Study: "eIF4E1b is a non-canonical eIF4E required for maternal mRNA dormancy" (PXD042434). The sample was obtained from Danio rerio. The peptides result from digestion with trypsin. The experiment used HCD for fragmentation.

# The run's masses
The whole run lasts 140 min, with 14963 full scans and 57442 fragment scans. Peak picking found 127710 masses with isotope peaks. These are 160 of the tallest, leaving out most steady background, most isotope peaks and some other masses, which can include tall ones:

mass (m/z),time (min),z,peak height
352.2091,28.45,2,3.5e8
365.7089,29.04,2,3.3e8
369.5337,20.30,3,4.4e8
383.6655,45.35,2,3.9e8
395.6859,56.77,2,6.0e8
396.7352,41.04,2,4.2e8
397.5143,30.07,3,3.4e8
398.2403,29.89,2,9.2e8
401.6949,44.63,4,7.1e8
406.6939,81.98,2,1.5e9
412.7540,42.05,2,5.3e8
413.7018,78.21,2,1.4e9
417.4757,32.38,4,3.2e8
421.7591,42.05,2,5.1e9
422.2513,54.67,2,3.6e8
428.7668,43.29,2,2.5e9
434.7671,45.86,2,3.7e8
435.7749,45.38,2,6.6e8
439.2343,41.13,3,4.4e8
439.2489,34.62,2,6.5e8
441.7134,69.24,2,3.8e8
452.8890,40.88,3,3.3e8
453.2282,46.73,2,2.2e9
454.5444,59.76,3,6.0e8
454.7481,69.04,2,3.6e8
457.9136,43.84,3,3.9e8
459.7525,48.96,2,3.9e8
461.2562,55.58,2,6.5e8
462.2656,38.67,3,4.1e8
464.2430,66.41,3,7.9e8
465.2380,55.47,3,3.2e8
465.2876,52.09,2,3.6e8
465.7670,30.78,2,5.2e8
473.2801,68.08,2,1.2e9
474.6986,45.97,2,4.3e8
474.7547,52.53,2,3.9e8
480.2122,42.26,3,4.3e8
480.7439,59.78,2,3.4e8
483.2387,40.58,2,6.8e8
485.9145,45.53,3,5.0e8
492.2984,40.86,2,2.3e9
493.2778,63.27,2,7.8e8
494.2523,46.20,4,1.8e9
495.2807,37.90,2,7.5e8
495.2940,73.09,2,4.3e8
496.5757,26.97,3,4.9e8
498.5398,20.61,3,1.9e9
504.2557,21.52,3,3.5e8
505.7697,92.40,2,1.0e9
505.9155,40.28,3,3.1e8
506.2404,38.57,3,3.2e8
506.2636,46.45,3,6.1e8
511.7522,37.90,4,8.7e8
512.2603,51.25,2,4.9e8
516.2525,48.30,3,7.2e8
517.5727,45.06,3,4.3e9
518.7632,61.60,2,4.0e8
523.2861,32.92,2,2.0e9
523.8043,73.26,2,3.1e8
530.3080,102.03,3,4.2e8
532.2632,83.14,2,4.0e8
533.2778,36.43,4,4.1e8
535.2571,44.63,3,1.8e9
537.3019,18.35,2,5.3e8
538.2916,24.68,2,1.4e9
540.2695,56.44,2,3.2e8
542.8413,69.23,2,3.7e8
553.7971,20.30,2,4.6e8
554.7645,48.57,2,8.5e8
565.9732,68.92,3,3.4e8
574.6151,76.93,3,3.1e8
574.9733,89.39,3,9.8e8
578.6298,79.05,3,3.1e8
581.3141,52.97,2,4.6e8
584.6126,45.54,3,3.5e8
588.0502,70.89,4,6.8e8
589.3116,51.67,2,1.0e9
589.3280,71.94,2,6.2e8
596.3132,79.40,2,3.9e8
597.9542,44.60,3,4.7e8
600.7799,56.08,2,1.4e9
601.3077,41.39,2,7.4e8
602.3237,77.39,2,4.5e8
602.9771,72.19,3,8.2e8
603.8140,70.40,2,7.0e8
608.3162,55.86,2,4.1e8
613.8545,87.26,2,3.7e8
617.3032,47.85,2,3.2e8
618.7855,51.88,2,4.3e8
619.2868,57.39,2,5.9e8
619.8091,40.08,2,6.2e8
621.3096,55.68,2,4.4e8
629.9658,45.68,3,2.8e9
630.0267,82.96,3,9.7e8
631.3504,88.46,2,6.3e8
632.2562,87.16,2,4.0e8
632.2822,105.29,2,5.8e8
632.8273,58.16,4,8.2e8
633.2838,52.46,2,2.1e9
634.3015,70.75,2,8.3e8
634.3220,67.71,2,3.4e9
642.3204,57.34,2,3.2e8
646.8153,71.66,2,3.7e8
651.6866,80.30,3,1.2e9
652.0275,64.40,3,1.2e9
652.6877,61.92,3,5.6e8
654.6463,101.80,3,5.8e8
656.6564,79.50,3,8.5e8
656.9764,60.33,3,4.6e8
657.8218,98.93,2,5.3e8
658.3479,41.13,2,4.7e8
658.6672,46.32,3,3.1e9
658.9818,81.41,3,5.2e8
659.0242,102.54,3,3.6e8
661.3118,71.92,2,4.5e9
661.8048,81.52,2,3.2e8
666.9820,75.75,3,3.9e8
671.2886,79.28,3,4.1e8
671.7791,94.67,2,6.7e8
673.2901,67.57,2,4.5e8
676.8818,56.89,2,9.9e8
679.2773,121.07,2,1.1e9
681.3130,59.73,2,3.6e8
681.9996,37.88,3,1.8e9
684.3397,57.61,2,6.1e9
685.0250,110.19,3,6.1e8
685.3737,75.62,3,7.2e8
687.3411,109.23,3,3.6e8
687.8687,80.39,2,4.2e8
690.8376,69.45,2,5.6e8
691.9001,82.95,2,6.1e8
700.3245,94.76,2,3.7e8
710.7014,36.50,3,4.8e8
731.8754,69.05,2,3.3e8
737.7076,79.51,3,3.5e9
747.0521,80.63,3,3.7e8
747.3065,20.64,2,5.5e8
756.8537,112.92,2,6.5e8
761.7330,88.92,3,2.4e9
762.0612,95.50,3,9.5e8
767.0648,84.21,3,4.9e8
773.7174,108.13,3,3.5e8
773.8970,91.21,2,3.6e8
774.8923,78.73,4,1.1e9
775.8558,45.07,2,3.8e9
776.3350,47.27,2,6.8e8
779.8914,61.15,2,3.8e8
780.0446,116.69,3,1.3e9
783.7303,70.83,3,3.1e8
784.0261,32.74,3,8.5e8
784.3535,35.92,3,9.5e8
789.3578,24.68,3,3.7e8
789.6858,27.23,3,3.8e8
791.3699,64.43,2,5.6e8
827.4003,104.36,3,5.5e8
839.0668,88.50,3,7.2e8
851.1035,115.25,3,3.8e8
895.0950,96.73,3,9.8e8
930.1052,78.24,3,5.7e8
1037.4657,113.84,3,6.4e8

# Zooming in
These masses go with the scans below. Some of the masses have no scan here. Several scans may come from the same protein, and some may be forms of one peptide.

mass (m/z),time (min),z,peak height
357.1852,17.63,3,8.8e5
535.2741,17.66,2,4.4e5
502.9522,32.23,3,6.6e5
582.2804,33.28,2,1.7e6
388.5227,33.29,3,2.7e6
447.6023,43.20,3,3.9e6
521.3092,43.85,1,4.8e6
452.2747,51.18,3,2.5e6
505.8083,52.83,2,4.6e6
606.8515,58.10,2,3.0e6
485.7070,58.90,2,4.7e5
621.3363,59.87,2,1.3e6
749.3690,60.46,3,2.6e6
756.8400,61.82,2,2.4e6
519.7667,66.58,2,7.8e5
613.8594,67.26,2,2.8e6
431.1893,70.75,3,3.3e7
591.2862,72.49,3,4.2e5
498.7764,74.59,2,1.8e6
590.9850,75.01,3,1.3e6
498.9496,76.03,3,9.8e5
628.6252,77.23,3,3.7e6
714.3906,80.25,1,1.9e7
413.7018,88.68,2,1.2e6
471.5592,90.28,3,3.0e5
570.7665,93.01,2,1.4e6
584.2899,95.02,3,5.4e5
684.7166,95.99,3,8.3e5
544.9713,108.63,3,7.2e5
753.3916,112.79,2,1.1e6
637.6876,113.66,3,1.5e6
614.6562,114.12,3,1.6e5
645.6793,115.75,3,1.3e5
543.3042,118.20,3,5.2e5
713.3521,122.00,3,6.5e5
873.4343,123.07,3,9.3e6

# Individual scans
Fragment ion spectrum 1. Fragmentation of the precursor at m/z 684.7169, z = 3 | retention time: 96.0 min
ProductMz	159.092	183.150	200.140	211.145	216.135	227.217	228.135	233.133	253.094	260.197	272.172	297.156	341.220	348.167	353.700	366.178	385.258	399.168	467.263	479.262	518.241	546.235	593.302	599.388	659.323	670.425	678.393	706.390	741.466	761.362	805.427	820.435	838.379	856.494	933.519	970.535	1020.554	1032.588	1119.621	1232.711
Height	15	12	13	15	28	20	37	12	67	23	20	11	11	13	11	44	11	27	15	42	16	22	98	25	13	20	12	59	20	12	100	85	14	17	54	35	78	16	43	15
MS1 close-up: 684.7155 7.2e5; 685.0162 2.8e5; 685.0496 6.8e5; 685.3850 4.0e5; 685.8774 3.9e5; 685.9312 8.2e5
Top candidate: HDIININLVSKPDWFLK
Estimated confidence: very high
Labelled peaks: 159.092 [immonium W]; 200.140 [int. IN-28]; 216.135 [int. SK]; 228.135 [int. IN]; 253.094 [b2]; 260.197 [y2]; 297.156 [b5^2]; 341.220 [int. IIN]; 348.167 [b3-18]; 353.700 [b6^2]; 366.178 [b3]; 399.168 [int. PDW]; 467.263 [b8^2]; 479.262 [b4]; 546.235 [int. PDWF]; 593.302 [b5]; 659.323 [int. PDWFL]; 678.393 [a6]; 706.390 [b6]; 805.427 [y6]; 820.435 [b7]; 933.519 [b8]; 1020.554 [y8]; 1032.588 [b9]; 1119.621 [b10]; 1232.711 [y10]

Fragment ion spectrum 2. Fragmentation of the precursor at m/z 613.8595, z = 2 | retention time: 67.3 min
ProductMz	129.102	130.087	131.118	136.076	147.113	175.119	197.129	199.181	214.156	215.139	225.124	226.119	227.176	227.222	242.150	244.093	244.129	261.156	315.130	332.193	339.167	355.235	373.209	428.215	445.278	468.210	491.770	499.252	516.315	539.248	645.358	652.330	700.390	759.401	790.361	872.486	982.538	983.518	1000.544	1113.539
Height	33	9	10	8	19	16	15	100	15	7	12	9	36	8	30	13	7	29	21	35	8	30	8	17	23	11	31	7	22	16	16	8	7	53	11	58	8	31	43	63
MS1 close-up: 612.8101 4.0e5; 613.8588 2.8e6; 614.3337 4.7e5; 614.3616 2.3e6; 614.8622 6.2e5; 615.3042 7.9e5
Top candidate: LLQLNEALANK
Estimated confidence: very high
Labelled peaks: 129.102 [y1-18]; 130.087 [y1-17]; 147.113 [y1]; 199.181 [a2]; 214.156 [int. LQ-28]; 227.176 [b2]; 242.150 [int. LQ]; 244.093 [int. NE]; 244.129 [y2-17]; 261.156 [y2]; 315.130 [int. NEA]; 332.193 [y3]; 355.235 [b3]; 428.215 [int. LNEA]; 445.278 [y4]; 491.770 [y9-18^2]; 516.315 [y5]; 645.358 [y6]; 759.401 [y7]; 872.486 [y8]; 982.538 [y9-18]; 983.518 [y9-17]; 1000.544 [y9]

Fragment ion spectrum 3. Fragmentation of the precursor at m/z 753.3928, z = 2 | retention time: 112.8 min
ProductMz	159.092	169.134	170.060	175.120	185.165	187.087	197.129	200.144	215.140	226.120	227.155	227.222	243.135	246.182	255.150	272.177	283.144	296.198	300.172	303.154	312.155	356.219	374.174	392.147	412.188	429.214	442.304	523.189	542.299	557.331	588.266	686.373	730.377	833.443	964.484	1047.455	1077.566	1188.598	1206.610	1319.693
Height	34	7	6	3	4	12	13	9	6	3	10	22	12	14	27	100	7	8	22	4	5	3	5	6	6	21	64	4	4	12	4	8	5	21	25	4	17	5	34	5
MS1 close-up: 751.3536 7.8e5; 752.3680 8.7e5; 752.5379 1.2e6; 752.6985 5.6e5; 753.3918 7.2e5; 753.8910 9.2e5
Top candidate: WIELMFEDPVVK
Estimated confidence: very high
Labelled peaks: 159.092 [immonium W]; 169.134 [int. PV-28]; 197.129 [int. PV]; 215.140 [int. IE-28]; 243.135 [int. IE]; 246.182 [y2]; 272.177 [a2]; 296.198 [int. PVV]; 300.172 [b2]; 312.155 [int. DPV]; 356.219 [int. IEL]; 374.174 [int. ELM]; 392.147 [int. FED]; 429.214 [b3]; 442.304 [y4]; 523.189 [int. MFED]; 542.299 [b4]; 557.331 [y5]; 686.373 [y6]; 833.443 [y7]; 964.484 [y8]; 1077.566 [y9]; 1188.598 [y10-18]; 1206.610 [y10]; 1319.693 [y11]

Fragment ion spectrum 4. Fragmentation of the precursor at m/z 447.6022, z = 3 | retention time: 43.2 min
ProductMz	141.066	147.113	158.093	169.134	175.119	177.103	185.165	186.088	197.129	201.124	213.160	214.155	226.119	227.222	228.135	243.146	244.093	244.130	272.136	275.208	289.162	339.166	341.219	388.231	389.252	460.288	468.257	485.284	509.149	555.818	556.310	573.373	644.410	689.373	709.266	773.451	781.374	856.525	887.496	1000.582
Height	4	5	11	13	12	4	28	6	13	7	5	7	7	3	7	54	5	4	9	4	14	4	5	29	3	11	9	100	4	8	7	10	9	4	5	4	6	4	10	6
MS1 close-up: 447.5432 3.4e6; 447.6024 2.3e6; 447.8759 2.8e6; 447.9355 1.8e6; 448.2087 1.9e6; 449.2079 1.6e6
Top candidate: LVQLNEALANKK
Estimated confidence: very high
Labelled peaks: 147.113 [y1]; 185.165 [a2]; 213.160 [b2]; 275.208 [y2]; 341.219 [b3]; 389.252 [y3]; 460.288 [y4]; 555.818 [y10-18^2]; 556.310 [y10-17^2]; 573.373 [y5]; 644.410 [y6]; 773.451 [y7]; 887.496 [y8]; 1000.582 [y9]

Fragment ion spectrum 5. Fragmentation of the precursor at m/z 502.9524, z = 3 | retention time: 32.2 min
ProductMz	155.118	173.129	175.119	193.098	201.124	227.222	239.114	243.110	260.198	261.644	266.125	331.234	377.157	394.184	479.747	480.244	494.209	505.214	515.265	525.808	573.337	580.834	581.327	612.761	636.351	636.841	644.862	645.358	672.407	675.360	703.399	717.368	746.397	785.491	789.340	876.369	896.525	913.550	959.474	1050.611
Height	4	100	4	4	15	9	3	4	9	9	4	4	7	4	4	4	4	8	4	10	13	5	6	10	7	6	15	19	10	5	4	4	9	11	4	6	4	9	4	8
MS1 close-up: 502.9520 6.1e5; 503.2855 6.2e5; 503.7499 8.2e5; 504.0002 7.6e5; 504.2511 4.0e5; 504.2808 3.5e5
Top candidate: TVQQHQLVNQALK
Estimated confidence: very high
Labelled peaks: 173.129 [a2]; 201.124 [b2]; 243.110 [int. NQ]; 260.198 [y2]; 266.125 [int. QH]; 331.234 [y3]; 394.184 [int. QQH]; 525.808 [y9^2]; 573.337 [y5]; 581.327 [y10-17^2]; 645.358 [y11-17^2]; 672.407 [y6]; 703.399 [y12^2]; 785.491 [y7]; 896.525 [y8-17]; 913.550 [y8]; 1050.611 [y9]

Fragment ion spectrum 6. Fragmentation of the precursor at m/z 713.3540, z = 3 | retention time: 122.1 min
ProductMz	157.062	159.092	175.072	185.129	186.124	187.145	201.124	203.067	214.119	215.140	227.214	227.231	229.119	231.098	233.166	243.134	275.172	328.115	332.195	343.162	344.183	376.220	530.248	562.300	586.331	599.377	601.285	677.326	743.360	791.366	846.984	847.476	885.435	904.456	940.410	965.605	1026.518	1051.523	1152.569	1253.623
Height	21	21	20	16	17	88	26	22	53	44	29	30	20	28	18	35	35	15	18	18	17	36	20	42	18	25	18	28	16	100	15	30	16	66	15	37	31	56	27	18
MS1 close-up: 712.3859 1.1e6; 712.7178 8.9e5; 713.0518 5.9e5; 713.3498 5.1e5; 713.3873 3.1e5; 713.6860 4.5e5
Top candidate: GGVADTELAATTFLNDWTGAK
Estimated confidence: very high
Labelled peaks: 159.092 [immonium W]; 185.129 [int. LA]; 186.124 [a3]; 201.124 [y2-17]; 214.119 [b3]; 215.140 [int. EL-28]; 231.098 [int. TE]; 243.134 [int. EL]; 275.172 [y3]; 343.162 [int. LND]; 344.183 [int. TEL]; 376.220 [y4]; 562.300 [y5]; 677.326 [y6]; 743.360 [b8]; 791.366 [y7]; 885.435 [b10]; 904.456 [y8]; 1051.523 [y9]; 1152.569 [y10]; 1253.623 [y11]

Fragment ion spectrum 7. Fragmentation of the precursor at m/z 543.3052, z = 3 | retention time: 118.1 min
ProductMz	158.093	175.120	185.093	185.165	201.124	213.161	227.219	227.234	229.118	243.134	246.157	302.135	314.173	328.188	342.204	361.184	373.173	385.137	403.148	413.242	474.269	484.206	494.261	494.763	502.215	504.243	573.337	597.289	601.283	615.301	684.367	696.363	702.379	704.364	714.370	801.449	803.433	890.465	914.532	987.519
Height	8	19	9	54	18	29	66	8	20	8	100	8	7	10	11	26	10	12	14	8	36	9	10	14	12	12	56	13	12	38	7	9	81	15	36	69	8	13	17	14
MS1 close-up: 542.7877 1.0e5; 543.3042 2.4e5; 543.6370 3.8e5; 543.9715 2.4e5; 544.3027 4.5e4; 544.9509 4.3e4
Top candidate: VIEASDVIVEVLDAR
Estimated confidence: very high
Labelled peaks: 158.093 [y1-17]; 175.120 [y1]; 185.165 [a2]; 201.124 [int. VE-28]; 213.161 [b2]; 229.118 [int. VE]; 243.134 [int. IE]; 246.157 [y2]; 302.135 [int. SDV]; 314.173 [int. IEA]; 328.188 [int. DVI]; 342.204 [b3]; 361.184 [y3]; 373.173 [int. ASDV]; 403.148 [int. EASD]; 413.242 [b4]; 474.269 [y4]; 573.337 [y5]; 597.289 [b6-18]; 615.301 [b6]; 684.367 [y6-18]; 696.363 [b7-18]; 702.379 [y6]; 714.370 [b7]; 801.449 [y7]; 914.532 [y8]

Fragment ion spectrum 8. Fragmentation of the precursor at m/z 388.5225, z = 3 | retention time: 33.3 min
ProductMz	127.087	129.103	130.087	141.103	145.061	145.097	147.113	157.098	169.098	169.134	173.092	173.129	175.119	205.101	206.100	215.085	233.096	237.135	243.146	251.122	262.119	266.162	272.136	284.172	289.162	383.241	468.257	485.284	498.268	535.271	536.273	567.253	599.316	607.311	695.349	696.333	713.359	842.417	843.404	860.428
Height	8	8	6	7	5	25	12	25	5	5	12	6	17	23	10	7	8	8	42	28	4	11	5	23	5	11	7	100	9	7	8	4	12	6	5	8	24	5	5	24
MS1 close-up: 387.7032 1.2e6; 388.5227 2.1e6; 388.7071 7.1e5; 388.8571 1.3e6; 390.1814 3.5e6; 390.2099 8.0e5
Top candidate: ATMFNTDVHK
Estimated confidence: very high
Labelled peaks: 129.103 [y1-18]; 130.087 [y1-17]; 145.097 [a2]; 147.113 [y1]; 173.092 [b2]; 266.162 [y2-18]; 284.172 [y2]; 383.241 [y3]; 498.268 [y4]; 599.316 [y5]; 695.349 [y6-18]; 696.333 [y6-17]; 713.359 [y6]; 842.417 [y7-18]; 843.404 [y7-17]; 860.428 [y7]

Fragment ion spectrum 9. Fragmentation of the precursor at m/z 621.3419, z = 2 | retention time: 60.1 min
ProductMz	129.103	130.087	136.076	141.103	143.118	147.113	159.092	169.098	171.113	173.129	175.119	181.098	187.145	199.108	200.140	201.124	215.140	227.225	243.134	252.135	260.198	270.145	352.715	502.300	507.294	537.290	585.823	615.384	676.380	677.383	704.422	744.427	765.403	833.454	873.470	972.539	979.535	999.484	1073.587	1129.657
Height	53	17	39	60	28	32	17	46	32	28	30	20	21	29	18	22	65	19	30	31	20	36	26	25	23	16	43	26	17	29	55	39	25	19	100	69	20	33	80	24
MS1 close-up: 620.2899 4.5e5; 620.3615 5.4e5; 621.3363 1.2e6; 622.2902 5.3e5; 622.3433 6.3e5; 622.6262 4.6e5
Top candidate: APTVEELNQLK
Estimated confidence: very high
Labelled peaks: 129.103 [y1-18]; 130.087 [y1-17]; 141.103 [a2]; 147.113 [y1]; 169.098 [b2]; 171.113 [int. PT-28]; 173.129 [int. TV-28]; 181.098 [int. PT-18]; 199.108 [int. PT]; 201.124 [int. TV]; 215.140 [int. EL-28]; 243.134 [int. EL]; 252.135 [b3-18]; 260.198 [y2]; 270.145 [b3]; 502.300 [y4]; 585.823 [y10^2]; 615.384 [y5]; 744.427 [y6]; 873.470 [y7]; 972.539 [y8]; 1073.587 [y9]

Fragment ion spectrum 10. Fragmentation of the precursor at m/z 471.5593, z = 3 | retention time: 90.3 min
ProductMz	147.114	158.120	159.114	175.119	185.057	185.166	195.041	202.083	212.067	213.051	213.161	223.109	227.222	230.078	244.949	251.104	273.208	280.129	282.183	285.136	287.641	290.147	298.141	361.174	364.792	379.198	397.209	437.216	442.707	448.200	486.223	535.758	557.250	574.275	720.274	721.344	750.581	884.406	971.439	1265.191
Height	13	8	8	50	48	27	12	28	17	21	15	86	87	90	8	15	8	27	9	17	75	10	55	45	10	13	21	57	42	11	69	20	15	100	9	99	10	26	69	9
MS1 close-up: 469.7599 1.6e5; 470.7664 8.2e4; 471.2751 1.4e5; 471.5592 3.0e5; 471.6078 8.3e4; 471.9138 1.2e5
Top candidate: DNLVSYFHFDR
Estimated confidence: very high
Labelled peaks: 175.119 [y1]; 185.166 [int. LV-28]; 202.083 [a2]; 212.067 [b2-18]; 213.051 [b2-17]; 213.161 [int. LV]; 223.109 [int. SY-28]; 230.078 [b2]; 251.104 [int. SY]; 285.136 [int. FH]; 287.641 [y4^2]; 290.147 [y2]; 361.174 [y5^2]; 437.216 [y3]; 442.707 [y6^2]; 448.200 [int. YFH]; 486.223 [y7^2]; 535.758 [y8^2]; 557.250 [y4-17]; 574.275 [y4]; 721.344 [y5]; 884.406 [y6]; 971.439 [y7]

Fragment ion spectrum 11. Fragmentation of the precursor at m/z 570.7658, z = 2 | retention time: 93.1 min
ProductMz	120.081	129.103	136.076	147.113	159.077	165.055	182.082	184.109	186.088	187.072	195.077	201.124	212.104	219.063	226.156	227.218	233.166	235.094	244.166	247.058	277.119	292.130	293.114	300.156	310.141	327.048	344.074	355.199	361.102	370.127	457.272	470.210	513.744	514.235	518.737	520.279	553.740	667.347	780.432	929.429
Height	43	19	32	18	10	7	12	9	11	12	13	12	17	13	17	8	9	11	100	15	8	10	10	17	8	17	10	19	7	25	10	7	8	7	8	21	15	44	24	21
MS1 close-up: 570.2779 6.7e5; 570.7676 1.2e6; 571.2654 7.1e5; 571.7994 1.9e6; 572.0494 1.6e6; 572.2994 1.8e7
Top candidate: NPC[+45.9877]IFFEPK
Estimated confidence: high
Labelled peaks: 120.081 [immonium F]; 129.103 [y1-18]; 147.113 [y1]; 184.109 [a2]; 195.077 [b2-17]; 212.104 [b2]; 219.063 [int. PC[+45.9877]-28]; 226.156 [y2-18]; 244.166 [y2]; 247.058 [int. PC[+45.9877]]; 277.119 [int. FE]; 344.074 [b3-17]; 355.199 [y3-18]; 361.102 [b3]; 513.744 [y8^2]; 520.279 [y4]; 667.347 [y5]; 780.432 [y6]; 929.429 [y7]

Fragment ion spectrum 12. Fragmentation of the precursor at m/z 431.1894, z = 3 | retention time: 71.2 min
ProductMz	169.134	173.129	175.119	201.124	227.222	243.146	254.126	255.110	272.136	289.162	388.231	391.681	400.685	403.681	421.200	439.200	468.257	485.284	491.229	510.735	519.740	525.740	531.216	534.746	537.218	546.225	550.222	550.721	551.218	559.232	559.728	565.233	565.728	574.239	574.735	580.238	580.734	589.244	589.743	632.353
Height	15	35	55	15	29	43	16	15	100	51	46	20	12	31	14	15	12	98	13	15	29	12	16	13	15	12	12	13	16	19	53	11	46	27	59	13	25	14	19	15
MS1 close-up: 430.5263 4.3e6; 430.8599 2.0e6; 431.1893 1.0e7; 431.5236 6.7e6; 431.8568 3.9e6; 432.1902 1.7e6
Top candidate: unassigned

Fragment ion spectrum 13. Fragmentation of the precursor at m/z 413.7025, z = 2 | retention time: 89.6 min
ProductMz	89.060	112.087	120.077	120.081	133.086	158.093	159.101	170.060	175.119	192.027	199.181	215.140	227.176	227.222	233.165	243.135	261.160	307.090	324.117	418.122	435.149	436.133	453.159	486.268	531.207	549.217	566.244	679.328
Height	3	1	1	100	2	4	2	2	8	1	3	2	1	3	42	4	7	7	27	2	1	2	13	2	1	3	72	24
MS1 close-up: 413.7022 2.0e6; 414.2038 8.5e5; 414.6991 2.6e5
Top candidate: no reliable match

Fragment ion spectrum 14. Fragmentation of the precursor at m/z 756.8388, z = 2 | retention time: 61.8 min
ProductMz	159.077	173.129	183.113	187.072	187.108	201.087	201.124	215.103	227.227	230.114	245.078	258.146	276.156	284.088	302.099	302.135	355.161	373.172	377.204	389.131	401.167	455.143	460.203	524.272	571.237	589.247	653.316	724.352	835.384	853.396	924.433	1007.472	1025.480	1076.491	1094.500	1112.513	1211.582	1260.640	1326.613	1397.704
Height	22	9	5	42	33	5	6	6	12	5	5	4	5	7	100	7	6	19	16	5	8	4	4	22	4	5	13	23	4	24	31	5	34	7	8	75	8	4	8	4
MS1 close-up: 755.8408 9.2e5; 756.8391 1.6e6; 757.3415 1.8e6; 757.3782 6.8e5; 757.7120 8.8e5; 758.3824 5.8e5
Top candidate: GEDVSTAEAEFTEK
Estimated confidence: very high
Labelled peaks: 159.077 [a2]; 187.072 [b2]; 187.108 [int. VS]; 201.087 [int. AE]; 215.103 [int. DV]; 245.078 [int. ED]; 258.146 [y2-18]; 276.156 [y2]; 284.088 [b3-18]; 302.099 [b3]; 302.135 [int. DVS]; 373.172 [a4]; 377.204 [y3]; 401.167 [b4]; 524.272 [y4]; 571.237 [b6-18]; 589.247 [b6]; 653.316 [y5]; 724.352 [y6]; 835.384 [y7-18]; 853.396 [y7]; 924.433 [y8]; 1007.472 [y9-18]; 1025.480 [y9]; 1094.500 [y10-18]; 1112.513 [y10]; 1211.582 [y11]; 1326.613 [y12]

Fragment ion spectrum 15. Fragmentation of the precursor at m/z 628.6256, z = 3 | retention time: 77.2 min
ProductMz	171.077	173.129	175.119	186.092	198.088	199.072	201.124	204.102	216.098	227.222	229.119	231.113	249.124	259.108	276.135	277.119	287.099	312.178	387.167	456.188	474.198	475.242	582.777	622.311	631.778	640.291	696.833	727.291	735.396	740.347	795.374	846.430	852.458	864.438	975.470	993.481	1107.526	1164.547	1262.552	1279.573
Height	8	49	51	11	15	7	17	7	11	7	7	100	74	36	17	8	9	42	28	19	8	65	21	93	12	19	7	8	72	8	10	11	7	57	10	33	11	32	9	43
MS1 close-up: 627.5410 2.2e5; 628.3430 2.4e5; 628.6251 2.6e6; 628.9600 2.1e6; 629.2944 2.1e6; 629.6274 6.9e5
Top candidate: EFQSLDGNEELFYHR
Estimated confidence: very high
Labelled peaks: 173.129 [int. SL-28]; 175.119 [y1]; 198.088 [int. QS-18]; 201.124 [int. SL]; 216.098 [int. QS]; 229.119 [int. LD]; 249.124 [a2]; 259.108 [b2-18]; 276.135 [int. FQ]; 277.119 [b2]; 287.099 [int. DGN]; 312.178 [y2]; 387.167 [b3-18]; 474.198 [b4-18]; 475.242 [y3]; 582.777 [y9^2]; 622.311 [y4]; 631.778 [y10-17^2]; 640.291 [y10^2]; 696.833 [y11^2]; 735.396 [y5]; 740.347 [y12^2]; 795.374 [y13-18^2]; 846.430 [y6-18]; 864.438 [y6]; 975.470 [y7-18]; 993.481 [y7]; 1107.526 [y8]; 1164.547 [y9]; 1262.552 [b11]; 1279.573 [y10]

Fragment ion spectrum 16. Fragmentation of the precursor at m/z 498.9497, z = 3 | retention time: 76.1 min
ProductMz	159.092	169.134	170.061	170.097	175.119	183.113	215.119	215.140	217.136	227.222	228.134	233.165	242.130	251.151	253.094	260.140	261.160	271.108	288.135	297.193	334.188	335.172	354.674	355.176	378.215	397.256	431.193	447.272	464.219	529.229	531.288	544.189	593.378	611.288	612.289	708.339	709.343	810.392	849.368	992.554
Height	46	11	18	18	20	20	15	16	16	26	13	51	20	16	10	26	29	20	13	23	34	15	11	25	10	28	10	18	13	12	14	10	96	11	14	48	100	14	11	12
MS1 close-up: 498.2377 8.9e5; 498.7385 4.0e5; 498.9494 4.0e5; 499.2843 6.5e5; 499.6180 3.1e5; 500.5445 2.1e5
Top candidate: IFLEDNGLPVHIK
Estimated confidence: high
Labelled peaks: 233.165 [a2]; 261.160 [b2]; 297.193 [y5^2]; 334.188 [int. PVH]; 397.256 [y3]; 447.272 [int. LPVH]; 593.378 [y5]; 992.554 [y9]

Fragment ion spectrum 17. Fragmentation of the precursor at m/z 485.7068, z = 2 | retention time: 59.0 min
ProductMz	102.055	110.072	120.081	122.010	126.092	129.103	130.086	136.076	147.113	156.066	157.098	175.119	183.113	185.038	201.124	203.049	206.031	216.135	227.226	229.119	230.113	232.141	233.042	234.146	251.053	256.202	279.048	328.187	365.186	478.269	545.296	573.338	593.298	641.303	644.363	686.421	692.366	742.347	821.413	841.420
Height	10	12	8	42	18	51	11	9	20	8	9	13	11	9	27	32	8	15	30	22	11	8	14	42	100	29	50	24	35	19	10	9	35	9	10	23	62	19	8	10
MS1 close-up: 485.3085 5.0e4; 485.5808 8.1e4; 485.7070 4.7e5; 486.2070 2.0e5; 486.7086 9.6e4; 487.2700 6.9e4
Top candidate: C[+45.9877]EVDIMSK
Estimated confidence: high
Labelled peaks: 102.055 [immonium E]; 122.010 [a1]; 129.103 [y1-18]; 130.086 [y1-17]; 147.113 [y1]; 201.124 [int. EV-28]; 216.135 [y2-18]; 229.119 [int. EV]; 234.146 [y2]; 251.053 [a2]; 279.048 [b2]; 328.187 [int. VDI]; 365.186 [y3]; 478.269 [y4]; 593.298 [y5]; 692.366 [y6]; 821.413 [y7]

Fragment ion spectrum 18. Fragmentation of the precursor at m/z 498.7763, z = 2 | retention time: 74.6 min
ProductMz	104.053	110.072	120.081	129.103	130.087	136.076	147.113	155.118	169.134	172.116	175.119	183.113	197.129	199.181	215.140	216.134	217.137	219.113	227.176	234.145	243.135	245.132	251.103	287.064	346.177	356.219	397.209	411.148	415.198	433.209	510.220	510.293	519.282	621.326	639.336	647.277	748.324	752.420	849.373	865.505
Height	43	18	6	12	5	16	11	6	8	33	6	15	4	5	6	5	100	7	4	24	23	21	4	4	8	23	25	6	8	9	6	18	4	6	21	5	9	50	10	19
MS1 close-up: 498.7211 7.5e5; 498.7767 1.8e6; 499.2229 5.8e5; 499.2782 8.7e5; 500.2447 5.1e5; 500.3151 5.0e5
Top candidate: MLLELYSK
Estimated confidence: very high
Labelled peaks: 104.053 [immonium M]; 129.103 [y1-18]; 130.087 [y1-17]; 136.076 [immonium Y]; 147.113 [y1]; 199.181 [int. LL-28]; 215.140 [int. LE-28]; 216.134 [y2-18]; 217.137 [a2]; 227.176 [int. LL]; 234.145 [y2]; 243.135 [int. LE]; 245.132 [b2]; 251.103 [int. YS]; 356.219 [int. LLE]; 397.209 [y3]; 510.293 [y4]; 519.282 [int. LELY]; 621.326 [y5-18]; 639.336 [y5]; 752.420 [y6]; 865.505 [y7]

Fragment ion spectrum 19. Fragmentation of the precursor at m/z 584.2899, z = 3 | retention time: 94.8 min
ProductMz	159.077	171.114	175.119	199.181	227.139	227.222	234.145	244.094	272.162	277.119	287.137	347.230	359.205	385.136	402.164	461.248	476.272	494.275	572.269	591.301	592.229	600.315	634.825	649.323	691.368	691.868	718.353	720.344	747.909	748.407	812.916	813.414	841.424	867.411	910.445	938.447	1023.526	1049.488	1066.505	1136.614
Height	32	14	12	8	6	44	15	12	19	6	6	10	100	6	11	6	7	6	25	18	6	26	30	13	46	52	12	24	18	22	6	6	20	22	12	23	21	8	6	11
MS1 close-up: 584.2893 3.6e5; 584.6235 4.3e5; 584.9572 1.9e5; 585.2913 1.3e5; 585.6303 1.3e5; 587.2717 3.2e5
Top candidate: VASAQDLQAFEDELSK
Estimated confidence: very high
Labelled peaks: 171.114 [b2]; 234.145 [y2]; 287.137 [int. SAQ]; 347.230 [y3]; 402.164 [int. SAQD]; 476.272 [y4]; 572.269 [b6]; 591.301 [y5]; 720.344 [y6]; 813.414 [b8]; 867.411 [y7]; 938.447 [y8]; 1049.488 [y9-17]; 1066.505 [y9]

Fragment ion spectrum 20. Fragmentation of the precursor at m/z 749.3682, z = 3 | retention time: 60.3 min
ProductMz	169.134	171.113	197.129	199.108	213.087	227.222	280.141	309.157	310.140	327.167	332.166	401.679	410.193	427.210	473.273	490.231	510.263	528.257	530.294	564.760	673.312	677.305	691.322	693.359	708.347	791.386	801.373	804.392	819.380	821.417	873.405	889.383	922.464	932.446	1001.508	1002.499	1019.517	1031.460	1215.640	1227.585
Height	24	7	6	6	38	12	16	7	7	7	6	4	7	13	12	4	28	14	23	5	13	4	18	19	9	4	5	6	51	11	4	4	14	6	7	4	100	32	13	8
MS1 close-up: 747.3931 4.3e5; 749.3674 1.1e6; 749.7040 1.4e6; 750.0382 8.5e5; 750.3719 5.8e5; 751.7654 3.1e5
Top candidate: AAHFTYQPDPVPTQYGPTQK
Estimated confidence: very high
Labelled peaks: 169.134 [int. PV-28]; 171.113 [int. PT-28]; 197.129 [int. PV]; 199.108 [int. PT]; 213.087 [int. PD]; 280.141 [b3]; 309.157 [int. PTQ-18]; 310.140 [int. PDP]; 327.167 [int. PTQ]; 401.679 [b7-17^2]; 410.193 [b7^2]; 427.210 [b4]; 473.273 [y4]; 490.231 [int. TYQP]; 510.263 [y9^2]; 528.257 [b5]; 530.294 [y5]; 564.760 [b10^2]; 673.312 [b6-18]; 691.322 [b6]; 693.359 [y6]; 791.386 [a7]; 801.373 [b7-18]; 804.392 [y7-17]; 819.380 [b7]; 821.417 [y7]; 922.464 [y8]; 1001.508 [y9-18]; 1002.499 [y9-17]; 1019.517 [y9]; 1031.460 [b9]; 1215.640 [y11]; 1227.585 [b11]

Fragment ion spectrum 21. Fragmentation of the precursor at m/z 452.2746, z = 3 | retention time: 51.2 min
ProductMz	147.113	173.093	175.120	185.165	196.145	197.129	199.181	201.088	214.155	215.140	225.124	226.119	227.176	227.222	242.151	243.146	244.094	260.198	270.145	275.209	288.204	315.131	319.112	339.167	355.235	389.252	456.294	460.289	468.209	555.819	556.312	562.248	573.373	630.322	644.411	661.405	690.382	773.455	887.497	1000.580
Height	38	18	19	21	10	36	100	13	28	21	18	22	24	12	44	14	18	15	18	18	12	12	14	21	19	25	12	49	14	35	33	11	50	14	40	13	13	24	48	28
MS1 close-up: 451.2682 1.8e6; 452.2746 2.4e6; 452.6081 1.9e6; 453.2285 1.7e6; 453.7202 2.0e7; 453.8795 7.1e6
Against scan 2, the neutral mass is about 128.10 Da heavier. The peaks in common include that scan's b2, b3 and y1. Moved by the same mass: scan 2's y2 to 389.252 (y3 here), y3 to 460.289 (y4 here), y4 to 573.373 (y5 here), y5 to 644.411 (y6 here), y6 to 773.455 (y7 here).
Top candidate: LLQLNEALANKK
Estimated confidence: very high
Labelled peaks: 147.113 [y1]; 173.093 [int. EA-28]; 199.181 [a2]; 201.088 [int. EA]; 214.155 [int. LQ-28]; 227.176 [b2]; 242.151 [int. LQ]; 243.146 [int. NK]; 244.094 [int. NE]; 275.209 [y2]; 315.131 [int. NEA]; 355.235 [b3]; 389.252 [y3]; 460.289 [y4]; 555.819 [y10-18^2]; 556.312 [y10-17^2]; 573.373 [y5]; 644.411 [y6]; 773.455 [y7]; 887.497 [y8]; 1000.580 [y9]

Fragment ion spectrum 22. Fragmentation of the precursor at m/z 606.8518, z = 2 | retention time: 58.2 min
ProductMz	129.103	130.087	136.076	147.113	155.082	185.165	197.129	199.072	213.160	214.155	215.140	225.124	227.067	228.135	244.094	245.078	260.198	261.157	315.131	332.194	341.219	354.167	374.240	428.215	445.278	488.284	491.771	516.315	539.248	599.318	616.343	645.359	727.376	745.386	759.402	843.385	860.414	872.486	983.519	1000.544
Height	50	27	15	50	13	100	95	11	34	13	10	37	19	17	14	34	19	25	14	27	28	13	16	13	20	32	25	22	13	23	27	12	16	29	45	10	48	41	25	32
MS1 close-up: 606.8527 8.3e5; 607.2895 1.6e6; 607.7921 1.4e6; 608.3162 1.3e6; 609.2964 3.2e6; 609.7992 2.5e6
Against scan 4, this peptide measures about 128.10 Da lighter. The peaks in common include that scan's b2, b3 and y1. Moved by the same mass: scan 4's y3 to 261.157 (y2 here), y4 to 332.194 (y3 here), y5 to 445.278 (y4 here), y6 to 516.315 (y5 here), y7 to 645.359 (y6 here).
Top candidate: LVQLNEALANK
Estimated confidence: very high
Labelled peaks: 129.103 [y1-18]; 130.087 [y1-17]; 147.113 [y1]; 185.165 [a2]; 213.160 [b2]; 228.135 [int. VQ]; 244.094 [int. NE]; 261.157 [y2]; 315.131 [int. NEA]; 332.194 [y3]; 341.219 [b3]; 428.215 [int. LNEA]; 445.278 [y4]; 491.771 [y9-18^2]; 516.315 [y5]; 645.359 [y6]; 759.402 [y7]; 872.486 [y8]; 983.519 [y9-17]; 1000.544 [y9]

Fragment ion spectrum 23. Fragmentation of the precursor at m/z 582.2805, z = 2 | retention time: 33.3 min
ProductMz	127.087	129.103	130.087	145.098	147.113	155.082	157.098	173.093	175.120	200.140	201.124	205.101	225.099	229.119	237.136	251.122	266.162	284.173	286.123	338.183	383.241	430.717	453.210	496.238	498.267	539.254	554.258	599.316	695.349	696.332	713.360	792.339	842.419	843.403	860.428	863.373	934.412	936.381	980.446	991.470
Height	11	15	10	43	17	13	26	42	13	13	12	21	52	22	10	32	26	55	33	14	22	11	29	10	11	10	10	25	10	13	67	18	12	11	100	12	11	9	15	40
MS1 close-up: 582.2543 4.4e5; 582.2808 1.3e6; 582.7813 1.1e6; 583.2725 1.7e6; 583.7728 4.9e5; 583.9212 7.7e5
The same neutral mass as scan 8, at another charge and at about the same time. Shared peaks include scan 8's b2, y1, y2, y3, y4, y5, y6 and y7.
Top candidate: ATMFNTDVHK
Estimated confidence: very high
Labelled peaks: 129.103 [y1-18]; 130.087 [y1-17]; 145.098 [a2]; 147.113 [y1]; 155.082 [b2-18]; 173.093 [b2]; 237.136 [int. VH]; 266.162 [y2-18]; 284.173 [y2]; 286.123 [b3-18]; 383.241 [y3]; 430.717 [y7^2]; 453.210 [int. TDVH]; 496.238 [y8^2]; 498.267 [y4]; 599.316 [y5]; 695.349 [y6-18]; 696.332 [y6-17]; 713.360 [y6]; 842.419 [y7-18]; 843.403 [y7-17]; 860.428 [y7]; 991.470 [y8]

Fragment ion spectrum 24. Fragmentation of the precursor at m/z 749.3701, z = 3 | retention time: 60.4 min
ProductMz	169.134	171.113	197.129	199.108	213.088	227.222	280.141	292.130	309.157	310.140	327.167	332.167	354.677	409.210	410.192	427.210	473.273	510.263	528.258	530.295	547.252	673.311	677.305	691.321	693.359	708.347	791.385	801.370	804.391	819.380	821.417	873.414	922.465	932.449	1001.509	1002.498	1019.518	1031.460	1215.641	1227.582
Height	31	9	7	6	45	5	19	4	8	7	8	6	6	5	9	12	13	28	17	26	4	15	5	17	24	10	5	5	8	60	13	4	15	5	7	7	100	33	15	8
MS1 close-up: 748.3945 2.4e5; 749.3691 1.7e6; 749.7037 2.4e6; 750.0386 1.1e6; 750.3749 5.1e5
Same precursor as scan 20 and at about the same time. Shared peaks include scan 20's y4, y5, y6, y7, y8, y9, y9^2 and y11.
Top candidate: AAHFTYQPDPVPTQYGPTQK
Estimated confidence: very high
Labelled peaks: 169.134 [int. PV-28]; 171.113 [int. PT-28]; 197.129 [int. PV]; 199.108 [int. PT]; 213.088 [int. PD]; 280.141 [b3]; 292.130 [int. YQ]; 309.157 [int. PTQ-18]; 310.140 [int. PDP]; 327.167 [int. PTQ]; 409.210 [int. PDPV]; 410.192 [b7^2]; 427.210 [b4]; 473.273 [y4]; 510.263 [y9^2]; 528.258 [b5]; 530.295 [y5]; 547.252 [int. PTQYG]; 673.311 [b6-18]; 691.321 [b6]; 693.359 [y6]; 791.385 [a7]; 801.370 [b7-18]; 804.391 [y7-17]; 819.380 [b7]; 821.417 [y7]; 922.465 [y8]; 1001.509 [y9-18]; 1002.498 [y9-17]; 1019.518 [y9]; 1031.460 [b9]; 1215.641 [y11]; 1227.582 [b11]

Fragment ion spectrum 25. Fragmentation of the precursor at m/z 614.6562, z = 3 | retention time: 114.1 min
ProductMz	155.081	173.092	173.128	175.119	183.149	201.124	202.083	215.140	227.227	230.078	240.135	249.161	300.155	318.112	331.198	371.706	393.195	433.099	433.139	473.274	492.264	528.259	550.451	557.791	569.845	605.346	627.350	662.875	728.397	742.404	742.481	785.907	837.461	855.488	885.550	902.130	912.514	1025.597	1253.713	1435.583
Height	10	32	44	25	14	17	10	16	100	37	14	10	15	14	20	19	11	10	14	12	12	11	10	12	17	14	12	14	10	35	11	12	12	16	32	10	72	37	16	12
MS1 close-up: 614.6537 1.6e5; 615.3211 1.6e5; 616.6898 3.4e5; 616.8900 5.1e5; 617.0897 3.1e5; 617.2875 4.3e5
Top candidate: ATVDMADLLGLHLVMSR
Estimated confidence: high
Labelled peaks: 155.081 [b2-18]; 173.092 [b2]; 173.128 [int. TV-28]; 175.119 [y1]; 201.124 [int. TV]; 300.155 [int. ADL]; 318.112 [int. DMA]; 371.706 [y6^2]; 393.195 [y3]; 433.139 [int. DMAD]; 492.264 [y4]; 569.845 [y10^2]; 605.346 [y5]; 627.350 [y11^2]; 662.875 [y12^2]; 728.397 [y13^2]; 742.404 [y6]; 785.907 [y14^2]; 855.488 [y7]; 912.514 [y8]; 1025.597 [y9]; 1253.713 [y11]

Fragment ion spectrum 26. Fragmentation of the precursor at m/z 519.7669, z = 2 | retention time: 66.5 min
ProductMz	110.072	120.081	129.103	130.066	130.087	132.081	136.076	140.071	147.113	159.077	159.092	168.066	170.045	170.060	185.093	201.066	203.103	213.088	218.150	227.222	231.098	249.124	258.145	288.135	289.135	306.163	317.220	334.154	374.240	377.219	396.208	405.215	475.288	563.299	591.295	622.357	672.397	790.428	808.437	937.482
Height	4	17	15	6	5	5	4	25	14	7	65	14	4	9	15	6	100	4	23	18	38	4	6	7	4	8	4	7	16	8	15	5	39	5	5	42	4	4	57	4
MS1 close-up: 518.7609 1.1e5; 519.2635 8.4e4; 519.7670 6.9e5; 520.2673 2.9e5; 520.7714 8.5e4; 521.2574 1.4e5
Top candidate: TEWFTGVAK
Estimated confidence: very high
Labelled peaks: 120.081 [immonium F]; 129.103 [y1-18]; 130.087 [y1-17]; 147.113 [y1]; 159.077 [int. TG]; 159.092 [immonium W]; 203.103 [a2]; 213.088 [b2-18]; 218.150 [y2]; 231.098 [b2]; 249.124 [int. FT]; 258.145 [int. TGV]; 306.163 [int. WF-28]; 317.220 [y3]; 334.154 [int. WF]; 374.240 [y4]; 396.208 [y7-17^2]; 405.215 [int. FTGV]; 475.288 [y5]; 622.357 [y6]; 790.428 [y7-18]; 808.437 [y7]; 937.482 [y8]

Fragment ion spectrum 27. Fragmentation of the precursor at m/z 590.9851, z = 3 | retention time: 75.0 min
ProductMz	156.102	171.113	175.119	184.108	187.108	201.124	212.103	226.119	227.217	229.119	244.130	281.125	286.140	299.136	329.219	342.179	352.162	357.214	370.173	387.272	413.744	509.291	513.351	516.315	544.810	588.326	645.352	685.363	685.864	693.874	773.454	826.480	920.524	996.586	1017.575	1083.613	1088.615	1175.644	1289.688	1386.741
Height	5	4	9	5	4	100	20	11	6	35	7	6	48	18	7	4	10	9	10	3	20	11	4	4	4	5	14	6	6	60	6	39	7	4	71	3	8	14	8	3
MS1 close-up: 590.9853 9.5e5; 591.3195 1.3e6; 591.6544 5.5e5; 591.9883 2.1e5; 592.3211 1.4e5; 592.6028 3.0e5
Top candidate: DIGVPNSAPFKEEVLR
Estimated confidence: very high
Labelled peaks: 171.113 [int. IG]; 175.119 [y1]; 184.108 [int. PN-28]; 201.124 [a2]; 212.103 [int. PN]; 229.119 [b2]; 281.125 [int. PNS-18]; 286.140 [b3]; 299.136 [int. PNS]; 370.173 [int. PNSA]; 387.272 [y3]; 509.291 [y8^2]; 516.315 [y4]; 544.810 [y9^2]; 588.326 [y10^2]; 645.352 [y5]; 685.363 [y12-17^2]; 685.864 [y12-17^2+i]; 693.874 [y12^2]; 773.454 [y6]; 920.524 [y7]; 1017.575 [y8]; 1088.615 [y9]; 1175.644 [y10]; 1289.688 [y11]; 1386.741 [y12]

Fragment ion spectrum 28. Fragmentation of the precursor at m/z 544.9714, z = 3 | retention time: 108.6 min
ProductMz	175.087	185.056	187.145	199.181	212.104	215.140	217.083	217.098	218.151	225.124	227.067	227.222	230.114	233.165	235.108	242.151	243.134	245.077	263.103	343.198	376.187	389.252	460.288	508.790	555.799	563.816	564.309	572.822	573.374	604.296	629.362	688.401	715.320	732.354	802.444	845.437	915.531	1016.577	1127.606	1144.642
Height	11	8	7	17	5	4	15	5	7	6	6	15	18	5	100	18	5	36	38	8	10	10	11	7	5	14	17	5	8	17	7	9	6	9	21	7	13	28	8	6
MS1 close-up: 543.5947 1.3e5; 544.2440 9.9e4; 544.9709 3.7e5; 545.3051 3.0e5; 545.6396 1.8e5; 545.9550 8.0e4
Top candidate: DFLLQTLNDLANKK
Estimated confidence: very high
Labelled peaks: 187.145 [int. TL-28]; 212.104 [int. QT-18]; 215.140 [int. TL]; 230.114 [int. QT]; 235.108 [a2]; 242.151 [int. LQ]; 263.103 [b2]; 343.198 [int. LQT]; 376.187 [b3]; 389.252 [y3]; 460.288 [y4]; 508.790 [y9^2]; 563.816 [y10-18^2]; 564.309 [y10-17^2]; 572.822 [y10^2]; 573.374 [y5]; 629.362 [y11^2]; 688.401 [y6]; 802.444 [y7]; 915.531 [y8]; 1016.577 [y9]; 1127.606 [y10-17]; 1144.642 [y10]

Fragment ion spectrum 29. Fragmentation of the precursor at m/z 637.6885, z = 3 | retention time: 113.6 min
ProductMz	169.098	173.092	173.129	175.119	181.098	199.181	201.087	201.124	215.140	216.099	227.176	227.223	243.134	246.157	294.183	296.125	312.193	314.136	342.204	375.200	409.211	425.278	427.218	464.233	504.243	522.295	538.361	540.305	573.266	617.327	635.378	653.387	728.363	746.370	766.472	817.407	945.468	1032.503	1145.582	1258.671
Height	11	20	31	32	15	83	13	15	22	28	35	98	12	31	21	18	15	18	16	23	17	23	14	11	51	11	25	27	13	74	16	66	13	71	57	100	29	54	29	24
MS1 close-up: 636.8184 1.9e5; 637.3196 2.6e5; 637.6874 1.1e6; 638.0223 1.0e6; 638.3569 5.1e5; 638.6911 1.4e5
Top candidate: ILDPTLLLSQAEIEEAR
Estimated confidence: very high
Labelled peaks: 173.092 [int. AE-28]; 173.129 [int. LS-28]; 175.119 [y1]; 199.181 [a2]; 201.087 [int. AE]; 201.124 [int. LS]; 215.140 [int. TL]; 216.099 [int. SQ]; 227.176 [b2]; 243.134 [int. EI]; 246.157 [y2]; 294.183 [int. PTL-18]; 296.125 [int. DPT-18]; 312.193 [int. PTL]; 314.136 [int. DPT]; 342.204 [b3]; 375.200 [y3]; 409.211 [y7^2]; 425.278 [int. PTLL]; 427.218 [int. LDPT]; 464.233 [y8-18^2]; 504.243 [y4]; 522.295 [b5-18]; 538.361 [int. PTLLL]; 540.305 [b5]; 617.327 [y5]; 635.378 [b6-18]; 653.387 [b6]; 728.363 [y6-18]; 746.370 [y6]; 766.472 [b7]; 817.407 [y7]; 945.468 [y8]; 1032.503 [y9]; 1145.582 [y10]; 1258.671 [y11]

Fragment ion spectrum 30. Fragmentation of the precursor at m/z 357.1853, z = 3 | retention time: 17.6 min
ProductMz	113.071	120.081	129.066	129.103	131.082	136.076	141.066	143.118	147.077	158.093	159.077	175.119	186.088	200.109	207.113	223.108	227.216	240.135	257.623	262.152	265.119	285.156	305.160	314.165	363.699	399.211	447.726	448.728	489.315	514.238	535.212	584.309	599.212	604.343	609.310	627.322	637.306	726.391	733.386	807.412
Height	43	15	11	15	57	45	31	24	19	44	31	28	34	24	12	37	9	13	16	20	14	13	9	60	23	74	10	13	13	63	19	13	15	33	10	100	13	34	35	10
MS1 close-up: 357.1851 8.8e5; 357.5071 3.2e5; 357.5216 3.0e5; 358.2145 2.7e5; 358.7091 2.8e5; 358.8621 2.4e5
Top candidate: GTNAVLDHSR
Estimated confidence: very high
Labelled peaks: 131.082 [a2]; 141.066 [b2-18]; 158.093 [y1-17]; 159.077 [b2]; 175.119 [y1]; 186.088 [int. NA]; 200.109 [y3^2]; 257.623 [y4^2]; 262.152 [y2]; 285.156 [int. NAV]; 305.160 [y5-18^2]; 314.165 [y5^2]; 363.699 [y6^2]; 399.211 [y3]; 447.726 [y8-17^2]; 514.238 [y4]; 609.310 [y5-18]; 627.322 [y5]; 726.391 [y6]

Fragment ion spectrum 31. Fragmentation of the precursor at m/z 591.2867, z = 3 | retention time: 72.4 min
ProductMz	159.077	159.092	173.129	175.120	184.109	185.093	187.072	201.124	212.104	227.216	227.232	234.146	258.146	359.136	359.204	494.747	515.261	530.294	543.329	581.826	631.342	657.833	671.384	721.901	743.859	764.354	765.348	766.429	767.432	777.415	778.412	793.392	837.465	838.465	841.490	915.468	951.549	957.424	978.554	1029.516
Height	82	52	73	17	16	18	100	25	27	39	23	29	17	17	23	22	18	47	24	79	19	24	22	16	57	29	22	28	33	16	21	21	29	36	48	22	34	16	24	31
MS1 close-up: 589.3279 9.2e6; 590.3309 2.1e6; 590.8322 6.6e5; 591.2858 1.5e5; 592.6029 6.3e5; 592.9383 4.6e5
Top candidate: GEVGDWVNHFTPAQSK
Estimated confidence: very high
Labelled peaks: 159.077 [a2]; 159.092 [immonium W]; 187.072 [b2]; 234.146 [y2]; 258.146 [a3]; 359.136 [int. GDW]; 515.261 [y9^2]; 530.294 [y5]; 631.342 [y6]; 657.833 [y11^2]; 743.859 [y13^2]; 778.412 [y7]; 793.392 [y14^2]; 915.468 [y8]; 1029.516 [y9]

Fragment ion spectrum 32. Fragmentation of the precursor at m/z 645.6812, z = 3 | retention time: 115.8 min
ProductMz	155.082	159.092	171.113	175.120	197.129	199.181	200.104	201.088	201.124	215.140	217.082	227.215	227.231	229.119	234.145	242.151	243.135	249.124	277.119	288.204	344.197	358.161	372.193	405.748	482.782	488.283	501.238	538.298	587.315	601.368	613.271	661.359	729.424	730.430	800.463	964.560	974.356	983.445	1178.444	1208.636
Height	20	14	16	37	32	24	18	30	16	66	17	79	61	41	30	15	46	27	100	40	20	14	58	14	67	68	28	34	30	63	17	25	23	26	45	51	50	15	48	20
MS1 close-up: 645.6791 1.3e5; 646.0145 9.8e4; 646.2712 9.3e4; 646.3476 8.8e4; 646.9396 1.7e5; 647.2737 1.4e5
Top candidate: [Gln->pyro-Glu]-QIFEILDEPGHVLVQSK
Estimated confidence: high
Labelled peaks: 197.129 [a2]; 234.145 [y2]; 344.197 [a3]; 358.161 [int. LDE]; 372.193 [b3]; 405.748 [y7^2]; 482.782 [y9^2]; 501.238 [b4]; 538.298 [y10-18^2]; 661.359 [y12^2]; 964.560 [y9]; 1208.636 [y11]

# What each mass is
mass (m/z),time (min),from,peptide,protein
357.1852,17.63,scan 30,GTNAVLDHSR,gnl3
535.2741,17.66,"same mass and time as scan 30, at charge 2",GTNAVLDHSR,gnl3
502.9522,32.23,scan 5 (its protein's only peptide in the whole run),TVQQHQLVNQALK,bola3 (rests on one peptide)
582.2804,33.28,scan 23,ATMFNTDVHK,gsto2
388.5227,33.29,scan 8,ATMFNTDVHK,gsto2
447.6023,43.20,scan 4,LVQLNEALANKK,gsto2
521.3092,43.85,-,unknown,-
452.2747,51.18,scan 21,LLQLNEALANKK,a variant or close relative of gsto2
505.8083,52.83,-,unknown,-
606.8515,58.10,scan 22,LVQLNEALANK,gsto2
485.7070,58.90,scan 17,C[+45.9877]EVDIMSK,paics
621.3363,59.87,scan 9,APTVEELNQLK,nol6
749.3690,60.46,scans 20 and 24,AAHFTYQPDPVPTQYGPTQK,bckdhb
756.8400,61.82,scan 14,GEDVSTAEAEFTEK,gsto2
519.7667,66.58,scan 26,TEWFTGVAK,nol6
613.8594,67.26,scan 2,LLQLNEALANK,a variant or close relative of gsto2
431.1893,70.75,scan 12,unknown,-
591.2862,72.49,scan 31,GEVGDWVNHFTPAQSK,sult1st6
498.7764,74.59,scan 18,MLLELYSK,gsto2
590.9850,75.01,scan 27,DIGVPNSAPFKEEVLR,gnl3
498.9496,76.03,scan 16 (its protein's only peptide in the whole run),IFLEDNGLPVHIK,cox7a1 (rests on one peptide)
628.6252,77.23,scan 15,EFQSLDGNEELFYHR,sfxn4
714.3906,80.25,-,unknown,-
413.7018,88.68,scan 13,unknown,-
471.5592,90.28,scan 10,DNLVSYFHFDR,sult1st6
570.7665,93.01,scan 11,NPC[+45.9877]IFFEPK,bckdhb
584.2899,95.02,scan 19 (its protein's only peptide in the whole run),VASAQDLQAFEDELSK,plaa (rests on one peptide)
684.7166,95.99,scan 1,HDIININLVSKPDWFLK,gsto2
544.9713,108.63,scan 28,DFLLQTLNDLANKK,gnl3
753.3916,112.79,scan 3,WIELMFEDPVVK,gsto2
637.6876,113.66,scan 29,ILDPTLLLSQAEIEEAR,sfxn4
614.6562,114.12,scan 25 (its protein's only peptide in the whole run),ATVDMADLLGLHLVMSR,tmem147 (rests on one peptide)
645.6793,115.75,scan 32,[Gln->pyro-Glu]-QIFEILDEPGHVLVQSK,paics
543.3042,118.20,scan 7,VIEASDVIVEVLDAR,gnl3
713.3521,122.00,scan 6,GGVADTELAATTFLNDWTGAK,gnl3
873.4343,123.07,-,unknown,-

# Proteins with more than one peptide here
- Scans 1, 2, 3, 4, 8, 14, 18, 21, 22 and 23: 9 peptides of Glutathione S-transferase omega (gsto2, A0AB32T4I1) or of its close relatives.
- Scans 6, 7, 27, 28 and 30: 5 peptides of Guanine nucleotide-binding protein-like 3 (gnl3, Q6DRP2). These scans cover residues 48-63, 139-153, 226-235, 243-256 and 386-406 of its 561 residues.
- Scans 9 and 26: 2 peptides of Nucleolar protein 6 (nol6, F1Q4S6). These scans cover residues 69-79 and 281-289 of its 1153 residues.
- Scans 10 and 31: 2 peptides of Sulfotransferase (sult1st6, Q6DHH8). These scans cover residues 147-157 and 272-287 of its 308 residues.
- Scans 11, 20 and 24: 2 peptides of 2-oxoisovalerate dehydrogenase subunit beta, mitochondrial (bckdhb, A1L2C0). These scans cover residues 50-69 and 232-240 of its 391 residues.
- Scans 15 and 29: 2 peptides of Sideroflexin-4 (sfxn4, A8E7G5). These scans cover residues 25-41 and 300-314 of its 316 residues.
- Scans 17 and 32: 2 peptides of Bifunctional phosphoribosylaminoimidazole carboxylase/phosphoribosylaminoimidazole succinocarboxamide synthetase isoform X1 (paics, A0AB32TF25). These scans cover residues 637-653 and 777-784 of its 1042 residues.